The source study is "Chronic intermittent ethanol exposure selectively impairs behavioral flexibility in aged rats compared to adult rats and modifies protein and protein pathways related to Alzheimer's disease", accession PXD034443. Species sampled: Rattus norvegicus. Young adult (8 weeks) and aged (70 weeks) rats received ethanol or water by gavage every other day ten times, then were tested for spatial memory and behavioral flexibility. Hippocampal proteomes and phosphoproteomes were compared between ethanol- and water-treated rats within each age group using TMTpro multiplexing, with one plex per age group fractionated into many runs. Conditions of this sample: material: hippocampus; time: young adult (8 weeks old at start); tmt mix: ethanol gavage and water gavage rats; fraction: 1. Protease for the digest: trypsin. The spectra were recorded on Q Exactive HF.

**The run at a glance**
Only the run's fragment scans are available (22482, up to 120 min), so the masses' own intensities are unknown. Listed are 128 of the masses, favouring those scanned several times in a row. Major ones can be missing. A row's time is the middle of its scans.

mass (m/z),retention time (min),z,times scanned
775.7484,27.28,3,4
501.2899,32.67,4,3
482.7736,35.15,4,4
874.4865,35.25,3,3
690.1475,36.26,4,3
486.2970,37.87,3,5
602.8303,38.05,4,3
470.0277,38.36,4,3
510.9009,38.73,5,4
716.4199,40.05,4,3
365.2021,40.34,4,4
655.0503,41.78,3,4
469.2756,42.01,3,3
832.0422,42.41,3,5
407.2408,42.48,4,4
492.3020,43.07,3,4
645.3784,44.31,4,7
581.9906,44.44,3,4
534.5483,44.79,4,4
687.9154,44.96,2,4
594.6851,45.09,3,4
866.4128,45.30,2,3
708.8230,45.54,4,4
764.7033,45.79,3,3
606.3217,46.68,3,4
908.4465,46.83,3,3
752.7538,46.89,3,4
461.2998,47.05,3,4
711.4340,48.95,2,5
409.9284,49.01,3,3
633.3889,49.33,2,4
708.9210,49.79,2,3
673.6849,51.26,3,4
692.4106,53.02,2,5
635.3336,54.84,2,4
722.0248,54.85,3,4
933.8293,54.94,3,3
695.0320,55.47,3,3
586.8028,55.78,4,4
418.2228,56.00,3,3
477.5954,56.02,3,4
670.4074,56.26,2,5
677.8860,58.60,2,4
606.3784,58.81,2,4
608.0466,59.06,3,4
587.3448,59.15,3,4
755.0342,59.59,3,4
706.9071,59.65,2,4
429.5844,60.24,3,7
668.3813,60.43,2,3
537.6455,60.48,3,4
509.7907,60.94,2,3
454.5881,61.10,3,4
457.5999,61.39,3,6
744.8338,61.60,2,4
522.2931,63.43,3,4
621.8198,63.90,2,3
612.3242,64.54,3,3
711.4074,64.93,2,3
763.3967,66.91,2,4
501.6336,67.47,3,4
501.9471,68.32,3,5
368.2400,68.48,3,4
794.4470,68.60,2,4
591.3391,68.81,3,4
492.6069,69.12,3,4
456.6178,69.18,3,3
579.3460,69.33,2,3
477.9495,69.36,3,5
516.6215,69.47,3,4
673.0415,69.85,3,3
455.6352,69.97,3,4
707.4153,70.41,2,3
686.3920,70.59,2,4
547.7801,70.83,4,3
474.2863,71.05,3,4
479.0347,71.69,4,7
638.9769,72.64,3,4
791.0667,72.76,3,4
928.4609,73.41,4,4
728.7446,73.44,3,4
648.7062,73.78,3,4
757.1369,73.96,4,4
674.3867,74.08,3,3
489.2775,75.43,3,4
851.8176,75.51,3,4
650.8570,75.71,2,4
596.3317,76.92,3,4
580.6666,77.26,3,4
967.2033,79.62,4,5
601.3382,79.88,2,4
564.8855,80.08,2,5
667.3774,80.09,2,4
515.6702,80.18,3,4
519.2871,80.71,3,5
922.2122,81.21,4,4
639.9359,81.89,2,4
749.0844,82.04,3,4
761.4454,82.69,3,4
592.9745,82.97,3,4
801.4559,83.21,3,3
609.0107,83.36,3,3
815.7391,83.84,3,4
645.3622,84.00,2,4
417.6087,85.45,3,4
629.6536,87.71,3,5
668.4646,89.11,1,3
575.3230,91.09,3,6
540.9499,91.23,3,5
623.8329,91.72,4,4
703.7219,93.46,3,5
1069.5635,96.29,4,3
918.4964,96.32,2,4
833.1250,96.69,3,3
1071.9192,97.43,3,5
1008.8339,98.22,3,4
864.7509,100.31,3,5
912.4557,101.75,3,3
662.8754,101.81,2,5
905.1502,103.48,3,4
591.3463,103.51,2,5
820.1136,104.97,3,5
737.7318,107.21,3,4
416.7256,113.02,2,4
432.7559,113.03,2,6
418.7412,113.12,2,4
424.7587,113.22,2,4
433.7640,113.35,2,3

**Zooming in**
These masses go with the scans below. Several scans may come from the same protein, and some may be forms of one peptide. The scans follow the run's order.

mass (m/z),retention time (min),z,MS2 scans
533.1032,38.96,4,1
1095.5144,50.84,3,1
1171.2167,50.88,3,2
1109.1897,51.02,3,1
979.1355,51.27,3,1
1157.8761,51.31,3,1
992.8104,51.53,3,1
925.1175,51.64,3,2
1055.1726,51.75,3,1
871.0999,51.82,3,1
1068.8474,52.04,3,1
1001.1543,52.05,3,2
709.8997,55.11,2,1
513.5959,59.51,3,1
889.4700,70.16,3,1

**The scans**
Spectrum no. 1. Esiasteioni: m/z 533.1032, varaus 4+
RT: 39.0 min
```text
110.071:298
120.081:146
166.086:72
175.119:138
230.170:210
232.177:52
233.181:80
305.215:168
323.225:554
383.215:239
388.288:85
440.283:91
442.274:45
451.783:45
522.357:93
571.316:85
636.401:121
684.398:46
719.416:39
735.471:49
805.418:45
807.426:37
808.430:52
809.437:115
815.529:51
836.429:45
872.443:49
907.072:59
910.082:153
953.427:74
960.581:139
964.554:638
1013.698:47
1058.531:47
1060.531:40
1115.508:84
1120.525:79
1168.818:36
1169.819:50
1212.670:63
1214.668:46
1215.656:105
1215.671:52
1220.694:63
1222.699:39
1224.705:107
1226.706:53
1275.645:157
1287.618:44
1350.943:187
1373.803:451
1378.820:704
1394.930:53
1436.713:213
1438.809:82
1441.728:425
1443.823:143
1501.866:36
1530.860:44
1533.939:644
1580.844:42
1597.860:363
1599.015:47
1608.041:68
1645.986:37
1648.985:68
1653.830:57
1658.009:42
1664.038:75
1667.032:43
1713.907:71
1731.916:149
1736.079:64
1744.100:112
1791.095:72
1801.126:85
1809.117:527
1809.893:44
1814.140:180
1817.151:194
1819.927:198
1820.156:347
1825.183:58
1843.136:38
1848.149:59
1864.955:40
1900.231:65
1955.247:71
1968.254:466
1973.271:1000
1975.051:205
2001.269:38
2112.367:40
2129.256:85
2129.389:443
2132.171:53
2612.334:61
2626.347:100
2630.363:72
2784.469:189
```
Assignments: 522.36 (y2+ +AK[+304.2071]), 636.40 (y3+ +N), 735.47 (y4+ +V), 960.58 (y6+ +PQ), 1169.82 (b2+ +[+304.2071]-K[+304.2071]K[+304.2071]), 1394.93 (b4+ +PQ), 1608.04 (b6+ +VN), 2129.39 (p+), 305.22 (intact tag)
Best hit: [+304.2071]-K[+304.2071]K[+304.2071]PQVNAK[+304.2071]
Match confidence: about even
Source protein: Mediator complex subunit 12L (Med12l, A0ABK0LFY8), if the peptide is right

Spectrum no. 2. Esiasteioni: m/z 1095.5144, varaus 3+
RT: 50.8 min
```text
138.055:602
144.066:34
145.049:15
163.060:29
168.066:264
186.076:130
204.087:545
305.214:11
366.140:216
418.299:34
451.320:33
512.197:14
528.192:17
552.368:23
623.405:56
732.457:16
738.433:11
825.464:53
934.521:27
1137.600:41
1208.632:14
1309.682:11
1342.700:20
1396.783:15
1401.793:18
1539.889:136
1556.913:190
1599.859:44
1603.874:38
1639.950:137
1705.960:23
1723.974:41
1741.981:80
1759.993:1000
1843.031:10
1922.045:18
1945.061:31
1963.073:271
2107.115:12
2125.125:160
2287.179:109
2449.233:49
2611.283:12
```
Assignments: 451.32 (y1+ +K[+304.2071]), 552.37 (y2+ +T), 623.41 (y3+ +A), 738.43 (y4+ +D), 825.46 (y5+ +S), 418.30 (b1+ +[+304.2071]-I), 732.46 (b4+ +TNV), 934.52 (b6+ +SD), 138.06 (HexNAc fragment oxonium), 144.07 (HexNAc fragment oxonium), 168.07 (HexNAc-2H2O oxonium), 186.08 (HexNAc-H2O oxonium), 204.09 (HexNAc oxonium), 366.14 (HexHexNAc oxonium), 512.20 (HexHexNAcFuc oxonium), 528.19 (Hex2HexNAc oxonium), 1556.91 (Y0+), 1759.99 (Y1+), 1963.07 (Y2+), 2125.13 (Y3+), 2287.18 (Y4+), 2449.23 (Y5+), 305.21 (intact tag)
Best hit: [+304.2071]-ITN[+1727.6130]VSDATK[+304.2071]
Match confidence: highly likely
Source protein: Tyrosine-protein phosphatase non-receptor type substrate 1 (Sirpa, P97710)

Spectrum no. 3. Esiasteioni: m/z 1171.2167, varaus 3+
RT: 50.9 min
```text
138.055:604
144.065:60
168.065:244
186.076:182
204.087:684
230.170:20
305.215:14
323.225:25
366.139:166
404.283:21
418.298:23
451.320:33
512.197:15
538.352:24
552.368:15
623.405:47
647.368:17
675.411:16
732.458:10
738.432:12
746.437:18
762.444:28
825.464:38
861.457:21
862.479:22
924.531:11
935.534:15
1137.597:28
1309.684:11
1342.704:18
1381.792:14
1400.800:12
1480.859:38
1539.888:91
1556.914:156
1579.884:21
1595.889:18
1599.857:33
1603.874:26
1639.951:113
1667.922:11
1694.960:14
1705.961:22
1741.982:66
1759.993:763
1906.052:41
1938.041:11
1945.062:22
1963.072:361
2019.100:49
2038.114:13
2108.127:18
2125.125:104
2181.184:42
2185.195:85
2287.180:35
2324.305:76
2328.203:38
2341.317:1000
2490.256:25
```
Assignments: 451.32 (y1+ +K[+304.2071]), 552.37 (y2+ +T), 623.41 (y3+ +A), 738.43 (y4+ +D), 825.46 (y5+ +S), 924.53 (y6+ +V), 418.30 (b1+ +[+304.2071]-I), 732.46 (b4+ +TNV), 138.06 (HexNAc fragment oxonium), 144.07 (HexNAc fragment oxonium), 168.07 (HexNAc-2H2O oxonium), 186.08 (HexNAc-H2O oxonium), 204.09 (HexNAc oxonium), 366.14 (HexHexNAc oxonium), 1556.91 (Y0+), 1759.99 (Y1+), 1963.07 (Y2+), 2125.13 (Y3+), 2287.18 (Y4+), 305.22 (intact tag)
Best hit: [+304.2071]-ITNVSDATK[+304.2071] with an N-glycan of about 1955 Da, composition not settled
Match confidence: highly likely
Source protein: Tyrosine-protein phosphatase non-receptor type substrate 1 (Sirpa, P97710)

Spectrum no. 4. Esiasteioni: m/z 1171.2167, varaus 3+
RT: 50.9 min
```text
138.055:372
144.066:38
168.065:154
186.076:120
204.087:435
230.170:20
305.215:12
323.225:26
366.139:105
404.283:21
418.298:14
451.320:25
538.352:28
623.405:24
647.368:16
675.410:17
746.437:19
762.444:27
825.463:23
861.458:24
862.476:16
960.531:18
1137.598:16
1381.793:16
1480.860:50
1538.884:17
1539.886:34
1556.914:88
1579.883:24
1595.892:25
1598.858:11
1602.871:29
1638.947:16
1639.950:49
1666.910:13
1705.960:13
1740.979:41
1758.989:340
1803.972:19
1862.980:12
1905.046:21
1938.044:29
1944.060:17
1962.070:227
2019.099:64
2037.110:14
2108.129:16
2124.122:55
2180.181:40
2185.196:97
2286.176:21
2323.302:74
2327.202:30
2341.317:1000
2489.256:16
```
Assignments: none
Best hit: no reliable match

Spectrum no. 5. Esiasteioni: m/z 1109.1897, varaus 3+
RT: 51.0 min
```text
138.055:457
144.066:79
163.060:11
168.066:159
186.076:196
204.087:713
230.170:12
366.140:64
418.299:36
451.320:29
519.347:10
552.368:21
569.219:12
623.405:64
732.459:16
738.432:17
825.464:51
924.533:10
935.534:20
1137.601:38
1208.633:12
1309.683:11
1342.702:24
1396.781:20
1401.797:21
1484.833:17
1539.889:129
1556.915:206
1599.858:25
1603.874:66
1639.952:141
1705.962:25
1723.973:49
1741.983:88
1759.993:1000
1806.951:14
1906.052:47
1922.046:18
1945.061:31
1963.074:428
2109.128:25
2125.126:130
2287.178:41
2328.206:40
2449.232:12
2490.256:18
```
Assignments: 451.32 (y1+ +K[+304.2071]), 552.37 (y2+ +T), 623.41 (y3+ +A), 738.43 (y4+ +D), 825.46 (y5+ +S), 924.53 (y6+ +V), 418.30 (b1+ +[+304.2071]-I), 519.35 (b2+ +T), 732.46 (b4+ +NV), 138.06 (HexNAc fragment oxonium), 144.07 (HexNAc fragment oxonium), 168.07 (HexNAc-2H2O oxonium), 186.08 (HexNAc-H2O oxonium), 204.09 (HexNAc oxonium), 366.14 (HexHexNAc oxonium), 1556.92 (Y0+), 1759.99 (Y1+), 1906.05 (Y1+Fuc+), 1963.07 (Y2+), 2109.13 (Y2+Fuc+), 2125.13 (Y3+), 2287.18 (Y4+), 2449.23 (Y5+)
Best hit: [+304.2071]-ITN[+1768.6395]VSDATK[+304.2071]
Match confidence: highly likely
Source protein: Tyrosine-protein phosphatase non-receptor type substrate 1 (Sirpa, P97710)

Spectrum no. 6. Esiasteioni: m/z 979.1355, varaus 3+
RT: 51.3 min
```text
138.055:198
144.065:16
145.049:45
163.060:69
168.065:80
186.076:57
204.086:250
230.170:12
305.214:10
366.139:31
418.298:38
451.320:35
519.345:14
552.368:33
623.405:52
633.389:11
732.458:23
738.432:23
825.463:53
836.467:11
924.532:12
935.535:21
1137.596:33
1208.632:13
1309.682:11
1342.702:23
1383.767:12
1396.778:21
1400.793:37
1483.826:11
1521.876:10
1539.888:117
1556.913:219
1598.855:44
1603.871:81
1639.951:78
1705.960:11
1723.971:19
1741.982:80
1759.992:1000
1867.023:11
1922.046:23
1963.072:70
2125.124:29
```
Assignments: 451.32 (y1+ +K[+304.2071]), 552.37 (y2+ +T), 623.41 (y3+ +A), 738.43 (y4+ +D), 825.46 (y5+ +S), 924.53 (y6+ +V), 418.30 (b1+ +[+304.2071]-I), 519.35 (b2+ +T), 633.39 (b3+ +N), 732.46 (b4+ +V), 138.06 (HexNAc fragment oxonium), 144.07 (HexNAc fragment oxonium), 168.07 (HexNAc-2H2O oxonium), 186.08 (HexNAc-H2O oxonium), 204.09 (HexNAc oxonium), 366.14 (HexHexNAc oxonium), 1556.91 (Y0+), 1759.99 (Y1+), 1963.07 (Y2+), 2125.12 (Y3+), 305.21 (intact tag)
Best hit: [+304.2071]-ITN[+1378.4757]VSDATK[+304.2071]
Match confidence: highly likely
Source protein: Tyrosine-protein phosphatase non-receptor type substrate 1 (Sirpa, P97710)

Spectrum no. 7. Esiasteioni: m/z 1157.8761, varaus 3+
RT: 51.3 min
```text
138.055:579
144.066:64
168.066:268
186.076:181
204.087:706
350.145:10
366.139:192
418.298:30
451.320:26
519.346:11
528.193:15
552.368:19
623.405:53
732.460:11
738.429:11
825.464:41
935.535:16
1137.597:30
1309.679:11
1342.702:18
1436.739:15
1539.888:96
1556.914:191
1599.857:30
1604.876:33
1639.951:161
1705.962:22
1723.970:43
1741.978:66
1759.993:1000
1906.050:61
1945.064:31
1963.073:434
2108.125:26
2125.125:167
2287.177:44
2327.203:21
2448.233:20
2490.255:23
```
Assignments: 451.32 (y1+ +K[+304.2071]), 552.37 (y2+ +T), 623.41 (y3+ +A), 738.43 (y4+ +D), 825.46 (y5+ +S), 418.30 (b1+ +[+304.2071]-I), 519.35 (b2+ +T), 732.46 (b4+ +NV), 138.06 (HexNAc fragment oxonium), 144.07 (HexNAc fragment oxonium), 168.07 (HexNAc-2H2O oxonium), 186.08 (HexNAc-H2O oxonium), 204.09 (HexNAc oxonium), 366.14 (HexHexNAc oxonium), 528.19 (Hex2HexNAc oxonium), 1556.91 (Y0+), 1759.99 (Y1+), 1906.05 (Y1+Fuc+), 1963.07 (Y2+), 2125.13 (Y3+), 2287.18 (Y4+)
Best hit: [+304.2071]-ITNVSDATK[+304.2071] carrying about 1915 Da of N-glycan of unsettled composition
Match confidence: highly likely
Source protein: Tyrosine-protein phosphatase non-receptor type substrate 1 (Sirpa, P97710)

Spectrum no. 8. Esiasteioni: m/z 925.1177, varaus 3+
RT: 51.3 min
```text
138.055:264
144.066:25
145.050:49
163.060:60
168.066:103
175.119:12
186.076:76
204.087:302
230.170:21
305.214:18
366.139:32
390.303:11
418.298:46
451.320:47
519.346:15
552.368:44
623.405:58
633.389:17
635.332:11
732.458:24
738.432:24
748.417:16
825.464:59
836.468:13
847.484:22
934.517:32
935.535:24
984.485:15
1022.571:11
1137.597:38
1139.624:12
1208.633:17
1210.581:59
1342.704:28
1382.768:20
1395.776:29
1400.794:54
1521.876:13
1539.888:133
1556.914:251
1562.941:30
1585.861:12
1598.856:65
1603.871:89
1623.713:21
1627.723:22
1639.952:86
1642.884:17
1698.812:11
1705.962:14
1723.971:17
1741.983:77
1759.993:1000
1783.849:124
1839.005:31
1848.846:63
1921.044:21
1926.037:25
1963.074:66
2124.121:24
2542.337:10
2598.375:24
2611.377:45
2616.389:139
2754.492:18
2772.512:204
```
Assignments: 451.32 (y1+ +K[+304.2071]), 552.37 (y2+ +T), 623.41 (y3+ +A), 738.43 (y4+ +D), 825.46 (y5+ +S), 1139.62 (y8+ +TNV), 418.30 (b1+ +[+304.2071]-I), 519.35 (b2+ +T), 633.39 (b3+ +N), 732.46 (b4+ +V), 934.52 (b6+ +SD), 390.30 (a1+), 138.06 (HexNAc fragment oxonium), 144.07 (HexNAc fragment oxonium), 168.07 (HexNAc-2H2O oxonium), 186.08 (HexNAc-H2O oxonium), 204.09 (HexNAc oxonium), 366.14 (HexHexNAc oxonium), 1556.91 (Y0+), 1759.99 (Y1+), 1963.07 (Y2+), 305.21 (intact tag)
Best hit: [+304.2071]-ITN[+1216.4229]VSDATK[+304.2071]
Match confidence: highly likely
Source protein: Tyrosine-protein phosphatase non-receptor type substrate 1 (Sirpa, P97710)

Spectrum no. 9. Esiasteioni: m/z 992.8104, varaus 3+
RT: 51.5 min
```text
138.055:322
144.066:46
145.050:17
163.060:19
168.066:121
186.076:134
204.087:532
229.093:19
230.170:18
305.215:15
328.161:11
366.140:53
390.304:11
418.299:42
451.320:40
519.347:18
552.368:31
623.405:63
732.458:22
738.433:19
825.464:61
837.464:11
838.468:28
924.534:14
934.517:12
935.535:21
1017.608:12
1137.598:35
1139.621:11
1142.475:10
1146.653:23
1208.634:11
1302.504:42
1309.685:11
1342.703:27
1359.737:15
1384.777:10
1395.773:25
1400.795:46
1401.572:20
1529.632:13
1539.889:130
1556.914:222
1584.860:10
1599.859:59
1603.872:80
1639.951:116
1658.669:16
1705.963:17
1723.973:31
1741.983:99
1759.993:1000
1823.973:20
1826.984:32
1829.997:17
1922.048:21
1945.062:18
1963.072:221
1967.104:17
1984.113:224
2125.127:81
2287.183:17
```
Assignments: 451.32 (y1+ +K[+304.2071]), 552.37 (y2+ +T), 623.41 (y3+ +A), 738.43 (y4+ +D), 825.46 (y5+ +S), 924.53 (y6+ +V), 1139.62 (y8+ +TN), 418.30 (b1+ +[+304.2071]-I), 519.35 (b2+ +T), 732.46 (b4+ +NV), 934.52 (b6+ +SD), 390.30 (a1+), 138.06 (HexNAc fragment oxonium), 144.07 (HexNAc fragment oxonium), 168.07 (HexNAc-2H2O oxonium), 186.08 (HexNAc-H2O oxonium), 204.09 (HexNAc oxonium), 366.14 (HexHexNAc oxonium), 1556.91 (Y0+), 1759.99 (Y1+), 1963.07 (Y2+), 2125.13 (Y3+), 2287.18 (Y4+), 305.22 (intact tag)
Best hit: [+304.2071]-ITN[+1419.5022]VSDATK[+304.2071]
Match confidence: highly likely
Source protein: Tyrosine-protein phosphatase non-receptor type substrate 1 (Sirpa, P97710)

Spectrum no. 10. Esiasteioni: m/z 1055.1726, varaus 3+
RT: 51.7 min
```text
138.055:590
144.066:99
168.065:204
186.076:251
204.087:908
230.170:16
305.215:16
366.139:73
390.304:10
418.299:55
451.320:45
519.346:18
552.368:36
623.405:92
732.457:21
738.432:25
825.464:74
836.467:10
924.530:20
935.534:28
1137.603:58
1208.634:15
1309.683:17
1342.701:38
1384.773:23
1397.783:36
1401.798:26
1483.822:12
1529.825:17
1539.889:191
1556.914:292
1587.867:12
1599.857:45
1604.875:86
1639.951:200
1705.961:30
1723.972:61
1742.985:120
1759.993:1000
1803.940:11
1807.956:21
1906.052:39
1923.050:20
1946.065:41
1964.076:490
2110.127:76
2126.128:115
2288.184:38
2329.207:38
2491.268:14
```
Assignments: 451.32 (y1+ +K[+304.2071]), 552.37 (y2+ +T), 623.41 (y3+ +A), 738.43 (y4+ +D), 825.46 (y5+ +S), 924.53 (y6+ +V), 418.30 (b1+ +[+304.2071]-I), 519.35 (b2+ +T), 732.46 (b4+ +NV), 390.30 (a1+), 138.06 (HexNAc fragment oxonium), 144.07 (HexNAc fragment oxonium), 168.07 (HexNAc-2H2O oxonium), 186.08 (HexNAc-H2O oxonium), 204.09 (HexNAc oxonium), 366.14 (HexHexNAc oxonium), 1556.91 (Y0+), 1759.99 (Y1+), 1906.05 (Y1+Fuc+), 305.22 (intact tag)
Best hit: [+304.2071]-ITN[+1606.5867]VSDATK[+304.2071]
Match confidence: highly likely
Source protein: Tyrosine-protein phosphatase non-receptor type substrate 1 (Sirpa, P97710)

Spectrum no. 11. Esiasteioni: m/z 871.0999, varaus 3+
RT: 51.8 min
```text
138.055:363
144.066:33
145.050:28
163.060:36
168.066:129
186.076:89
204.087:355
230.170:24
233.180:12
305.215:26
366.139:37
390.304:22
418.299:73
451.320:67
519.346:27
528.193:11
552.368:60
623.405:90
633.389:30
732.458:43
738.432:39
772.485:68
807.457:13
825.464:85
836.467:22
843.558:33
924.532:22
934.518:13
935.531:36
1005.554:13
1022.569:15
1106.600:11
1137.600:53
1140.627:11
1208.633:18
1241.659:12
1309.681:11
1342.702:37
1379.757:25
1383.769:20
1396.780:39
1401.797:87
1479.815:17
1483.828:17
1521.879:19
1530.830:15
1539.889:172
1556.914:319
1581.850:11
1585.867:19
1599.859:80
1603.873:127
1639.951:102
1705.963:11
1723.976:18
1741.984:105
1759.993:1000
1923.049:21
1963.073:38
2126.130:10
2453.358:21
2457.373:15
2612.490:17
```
Assignments: 451.32 (y1+ +K[+304.2071]), 552.37 (y2+ +T), 623.41 (y3+ +A), 738.43 (y4+ +D), 825.46 (y5+ +S), 924.53 (y6+ +V), 418.30 (b1+ +[+304.2071]-I), 519.35 (b2+ +T), 633.39 (b3+ +N), 732.46 (b4+ +V), 934.52 (b6+ +SD), 1005.55 (b7+ +A), 1106.60 (b8+ +T), 807.46 (y5-H2O+), 390.30 (a1+), 138.06 (HexNAc fragment oxonium), 144.07 (HexNAc fragment oxonium), 168.07 (HexNAc-2H2O oxonium), 186.08 (HexNAc-H2O oxonium), 204.09 (HexNAc oxonium), 366.14 (HexHexNAc oxonium), 528.19 (Hex2HexNAc oxonium), 1556.91 (Y0+), 1759.99 (Y1+), 1963.07 (Y2+), 305.22 (intact tag)
Best hit: [+304.2071]-ITN[+1054.3700]VSDATK[+304.2071]
Match confidence: highly likely
Source protein: Tyrosine-protein phosphatase non-receptor type substrate 1 (Sirpa, P97710)

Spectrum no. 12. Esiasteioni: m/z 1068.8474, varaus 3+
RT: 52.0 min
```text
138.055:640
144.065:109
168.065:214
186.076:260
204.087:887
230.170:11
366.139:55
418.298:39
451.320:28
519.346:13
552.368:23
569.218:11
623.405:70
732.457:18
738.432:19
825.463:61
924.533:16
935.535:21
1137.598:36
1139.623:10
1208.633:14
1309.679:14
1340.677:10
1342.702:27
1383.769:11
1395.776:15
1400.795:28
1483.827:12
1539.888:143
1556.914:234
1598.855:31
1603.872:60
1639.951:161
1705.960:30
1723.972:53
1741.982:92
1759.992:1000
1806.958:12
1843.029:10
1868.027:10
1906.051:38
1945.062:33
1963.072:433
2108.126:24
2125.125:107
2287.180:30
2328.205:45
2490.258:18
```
Assignments: 451.32 (y1+ +K[+304.2071]), 552.37 (y2+ +T), 623.41 (y3+ +A), 738.43 (y4+ +D), 825.46 (y5+ +S), 924.53 (y6+ +V), 1139.62 (y8+ +TN), 418.30 (b1+ +[+304.2071]-I), 519.35 (b2+ +T), 732.46 (b4+ +NV), 138.06 (HexNAc fragment oxonium), 144.07 (HexNAc fragment oxonium), 168.07 (HexNAc-2H2O oxonium), 186.08 (HexNAc-H2O oxonium), 204.09 (HexNAc oxonium), 366.14 (HexHexNAc oxonium), 1556.91 (Y0+), 1759.99 (Y1+), 1906.05 (Y1+Fuc+), 1963.07 (Y2+), 2125.13 (Y3+), 2287.18 (Y4+)
Best hit: [+304.2071]-ITN[+1647.6132]VSDATK[+304.2071]
Match confidence: highly likely
Source protein: Tyrosine-protein phosphatase non-receptor type substrate 1 (Sirpa, P97710)

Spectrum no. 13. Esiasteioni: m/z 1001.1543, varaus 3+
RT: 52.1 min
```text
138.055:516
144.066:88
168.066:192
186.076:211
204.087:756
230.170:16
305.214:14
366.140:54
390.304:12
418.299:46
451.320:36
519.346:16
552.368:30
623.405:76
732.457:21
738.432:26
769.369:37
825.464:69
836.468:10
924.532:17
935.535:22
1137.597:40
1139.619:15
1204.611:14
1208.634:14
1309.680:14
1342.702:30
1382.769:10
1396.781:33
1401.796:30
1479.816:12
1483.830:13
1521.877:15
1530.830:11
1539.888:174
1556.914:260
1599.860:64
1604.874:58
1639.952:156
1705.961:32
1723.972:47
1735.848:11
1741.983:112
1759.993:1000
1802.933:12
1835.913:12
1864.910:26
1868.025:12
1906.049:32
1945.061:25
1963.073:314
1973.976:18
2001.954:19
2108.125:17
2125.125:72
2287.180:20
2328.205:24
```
Assignments: 451.32 (y1+ +K[+304.2071]), 552.37 (y2+ +T), 623.41 (y3+ +A), 738.43 (y4+ +D), 825.46 (y5+ +S), 924.53 (y6+ +V), 1139.62 (y8+ +TN), 418.30 (b1+ +[+304.2071]-I), 519.35 (b2+ +T), 732.46 (b4+ +NV), 390.30 (a1+), 138.06 (HexNAc fragment oxonium), 144.07 (HexNAc fragment oxonium), 168.07 (HexNAc-2H2O oxonium), 186.08 (HexNAc-H2O oxonium), 204.09 (HexNAc oxonium), 366.14 (HexHexNAc oxonium), 1556.91 (Y0+), 1759.99 (Y1+), 1906.05 (Y1+Fuc+), 1963.07 (Y2+), 2125.13 (Y3+), 2287.18 (Y4+), 305.21 (intact tag)
Best hit: [+304.2071]-ITN[+1444.5339]VSDATK[+304.2071]
Match confidence: highly likely
Source protein: Tyrosine-protein phosphatase non-receptor type substrate 1 (Sirpa, P97710)

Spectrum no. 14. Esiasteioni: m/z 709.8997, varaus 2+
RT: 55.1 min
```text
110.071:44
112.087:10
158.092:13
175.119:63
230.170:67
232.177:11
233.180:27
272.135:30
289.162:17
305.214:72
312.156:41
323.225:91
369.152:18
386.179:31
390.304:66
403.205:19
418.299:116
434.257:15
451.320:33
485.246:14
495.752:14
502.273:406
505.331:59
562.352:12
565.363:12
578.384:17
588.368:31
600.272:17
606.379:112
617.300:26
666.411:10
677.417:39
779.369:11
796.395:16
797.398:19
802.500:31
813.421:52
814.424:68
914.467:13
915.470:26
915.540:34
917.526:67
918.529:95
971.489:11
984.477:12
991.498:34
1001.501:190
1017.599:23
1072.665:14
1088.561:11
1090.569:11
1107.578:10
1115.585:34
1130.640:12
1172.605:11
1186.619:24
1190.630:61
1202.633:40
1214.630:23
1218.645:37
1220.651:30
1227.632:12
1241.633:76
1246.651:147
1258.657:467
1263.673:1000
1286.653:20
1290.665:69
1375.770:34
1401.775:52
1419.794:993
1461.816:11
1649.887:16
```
Assignments: 175.12 (y1+ +R), 289.16 (y2+ +N), 403.21 (y3+ +N), 502.27 (y4+ +V), 617.30 (y5+ +D), 813.42 (y7+ +PV), 914.47 (y8+ +T), 1001.50 (y9+ +S), 418.30 (b1+ +[+304.2071]-I), 505.33 (b2+ +S), 606.38 (b3+ +T), 802.50 (b5+ +PV), 917.53 (b6+ +D), 1130.64 (b8+ +VN), 158.09 (y1-NH3+), 272.14 (y2-NH3+), 386.18 (y3-NH3+), 485.25 (y4-NH3+), 600.27 (y5-NH3+), 796.40 (y7-NH3+), 984.48 (y9-NH3+), 588.37 (b3-H2O+), 390.30 (a1+), 578.38 (a3+), 312.16 (int PVD), 112.09 (immonium R-NH3), 305.21 (intact tag)
Best hit: [+304.2071]-ISTPVDVNNR
Match confidence: almost certain
Source protein: T-complex protein 1 subunit gamma (Cct3, Q6P502)

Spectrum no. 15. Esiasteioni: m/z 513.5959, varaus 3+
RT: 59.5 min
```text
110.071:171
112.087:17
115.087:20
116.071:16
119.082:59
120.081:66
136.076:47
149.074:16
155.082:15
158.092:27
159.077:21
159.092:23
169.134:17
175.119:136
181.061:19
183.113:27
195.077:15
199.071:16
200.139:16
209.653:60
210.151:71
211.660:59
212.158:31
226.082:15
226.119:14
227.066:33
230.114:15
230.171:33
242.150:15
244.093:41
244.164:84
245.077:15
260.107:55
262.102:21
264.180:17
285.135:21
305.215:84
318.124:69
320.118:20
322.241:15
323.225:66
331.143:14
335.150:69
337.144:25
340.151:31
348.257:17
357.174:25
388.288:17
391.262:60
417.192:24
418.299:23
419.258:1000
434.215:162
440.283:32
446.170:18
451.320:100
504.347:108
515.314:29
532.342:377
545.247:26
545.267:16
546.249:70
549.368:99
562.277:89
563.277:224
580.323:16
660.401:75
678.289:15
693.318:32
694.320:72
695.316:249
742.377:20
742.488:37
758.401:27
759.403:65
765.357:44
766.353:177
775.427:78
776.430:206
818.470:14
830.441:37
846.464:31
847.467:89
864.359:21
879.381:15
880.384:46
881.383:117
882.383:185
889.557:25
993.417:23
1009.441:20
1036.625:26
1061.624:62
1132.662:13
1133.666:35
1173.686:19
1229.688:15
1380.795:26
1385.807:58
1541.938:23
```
Assignments: 175.12 (y1+ +R), 335.15 (y2+ +C[+57.0215]), 434.22 (y3+ +V), 562.28 (y4+ +Q), 693.32 (y5+ +M), 879.38 (y7+ +DA), 419.26 (b1+ +[+304.2071]-N), 532.34 (b2+ +L), 660.40 (b3+ +Q), 775.43 (b4+ +D), 846.46 (b5+ +A), 158.09 (y1-NH3+), 318.12 (y2-NH3+), 417.19 (y3-NH3+), 545.25 (y4-NH3+), 515.31 (b2-NH3+), 758.40 (b4-NH3+), 391.26 (a1+), 504.35 (a2+), 818.47 (a5+), 331.14 (int AMQ), 357.17 (int LQD), 446.17 (int QDAM), 112.09 (immonium R-NH3), 305.22 (intact tag)
Best hit: [+304.2071]-NLQDAMQVC[+57.0215]R
Match confidence: almost certain
Source protein: T-complex protein 1 subunit gamma (Cct3, Q6P502)

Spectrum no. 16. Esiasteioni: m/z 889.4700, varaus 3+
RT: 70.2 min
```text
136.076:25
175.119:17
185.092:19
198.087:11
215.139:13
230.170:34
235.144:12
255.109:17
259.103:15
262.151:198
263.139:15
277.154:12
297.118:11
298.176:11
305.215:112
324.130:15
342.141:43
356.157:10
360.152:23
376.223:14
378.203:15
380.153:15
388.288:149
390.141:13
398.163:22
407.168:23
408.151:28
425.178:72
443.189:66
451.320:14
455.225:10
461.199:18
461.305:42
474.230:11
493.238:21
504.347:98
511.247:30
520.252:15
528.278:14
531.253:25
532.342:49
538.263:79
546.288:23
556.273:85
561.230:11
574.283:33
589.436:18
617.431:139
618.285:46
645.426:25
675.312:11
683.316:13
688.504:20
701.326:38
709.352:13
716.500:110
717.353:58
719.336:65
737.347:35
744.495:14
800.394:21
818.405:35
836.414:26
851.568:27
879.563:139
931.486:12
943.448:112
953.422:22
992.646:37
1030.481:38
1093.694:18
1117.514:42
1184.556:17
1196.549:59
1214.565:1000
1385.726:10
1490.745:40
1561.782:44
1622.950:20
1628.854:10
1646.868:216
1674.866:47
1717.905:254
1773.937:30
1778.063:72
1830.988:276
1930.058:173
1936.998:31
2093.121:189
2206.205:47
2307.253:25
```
Assignments: 175.12 (y1+ +R), 262.15 (y2+ +S), 474.23 (y4+ +PD), 531.25 (y5+ +G), 618.29 (y6+ +S), 717.35 (y7+ +V), 943.45 (y9+ +PE), 1030.48 (y10+ +S), 1117.51 (y11+ +S), 1214.57 (y12+ +P), 1646.87 (y13+ +K[+304.2071]), 1717.91 (y14+ +A), 1830.99 (y15+ +L), 1930.06 (y16+ +V), 2093.12 (y17+ +Y), 2206.21 (y18+ +L), 2307.25 (y19+ +T), 259.10 (b4+), 360.15 (b5+ +T), 461.20 (b6+ +T), 574.28 (b7+ +L), 737.35 (b8+ +Y), 836.41 (b9+ +V), 1196.55 (y12-H2O+), 1628.85 (y13-H2O+), 342.14 (b5-H2O+), 443.19 (b6-H2O+), 556.27 (b7-H2O+), 719.34 (b8-H2O+), 818.41 (b9-H2O+), 931.49 (b10-H2O+), 546.29 (a7+), 709.35 (a8+), 185.09 (int PS), 215.14 (int TL), 235.14 (int YV-CO), 263.14 (int YV), 277.15 (int LY), 376.22 (int LYV), 378.20 (int TLY), 504.35 (int AK[+304.2071]), 617.43 (int LAK[+304.2071]), 716.50 (int VLAK[+304.2071]), 136.08 (immonium Y), 305.22 (intact tag)
Best hit: SGGGTTLYVLAK[+304.2071]PSSPEVSGPDSR
Match confidence: almost certain
Source protein: Tyrosine-protein phosphatase non-receptor type substrate 1 (Sirpa, P97710)

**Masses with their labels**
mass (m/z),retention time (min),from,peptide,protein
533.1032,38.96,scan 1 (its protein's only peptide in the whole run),[+304.2071]-K[+304.2071]K[+304.2071]PQVNAK[+304.2071] (uncertain),"Med12l, if the peptide is right (rests on one peptide)"
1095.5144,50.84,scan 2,[+304.2071]-ITN[+1727.6130]VSDATK[+304.2071],Sirpa
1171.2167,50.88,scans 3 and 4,[+304.2071]-ITNVSDATK[+304.2071] carrying about 1955 Da of N-glycan of unsettled composition,Sirpa
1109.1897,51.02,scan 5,[+304.2071]-ITN[+1768.6395]VSDATK[+304.2071],Sirpa
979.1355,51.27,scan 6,[+304.2071]-ITN[+1378.4757]VSDATK[+304.2071],Sirpa
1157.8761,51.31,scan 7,"[+304.2071]-ITNVSDATK[+304.2071] with an N-glycan of about 1915 Da, composition not settled",Sirpa
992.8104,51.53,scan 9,[+304.2071]-ITN[+1419.5022]VSDATK[+304.2071],Sirpa
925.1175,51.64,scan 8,[+304.2071]-ITN[+1216.4229]VSDATK[+304.2071],Sirpa
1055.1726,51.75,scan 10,[+304.2071]-ITN[+1606.5867]VSDATK[+304.2071],Sirpa
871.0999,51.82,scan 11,[+304.2071]-ITN[+1054.3700]VSDATK[+304.2071],Sirpa
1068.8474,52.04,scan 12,[+304.2071]-ITN[+1647.6132]VSDATK[+304.2071],Sirpa
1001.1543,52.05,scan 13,[+304.2071]-ITN[+1444.5339]VSDATK[+304.2071],Sirpa
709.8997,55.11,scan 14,[+304.2071]-ISTPVDVNNR,Cct3
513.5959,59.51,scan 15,[+304.2071]-NLQDAMQVC[+57.0215]R,Cct3
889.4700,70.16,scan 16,SGGGTTLYVLAK[+304.2071]PSSPEVSGPDSR,Sirpa

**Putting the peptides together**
- Scans 2, 3, 5, 6, 7, 8, 9, 10, 11, 12, 13 and 16: 2 peptides of Tyrosine-protein phosphatase non-receptor type substrate 1 (Sirpa, P97710). These scans cover residues 91-99 and 138-161 of its 509 residues.
- Scans 14 and 15: 2 peptides of T-complex protein 1 subunit gamma (Cct3, Q6P502). These scans cover residues 140-149 and 390-399 of its 545 residues.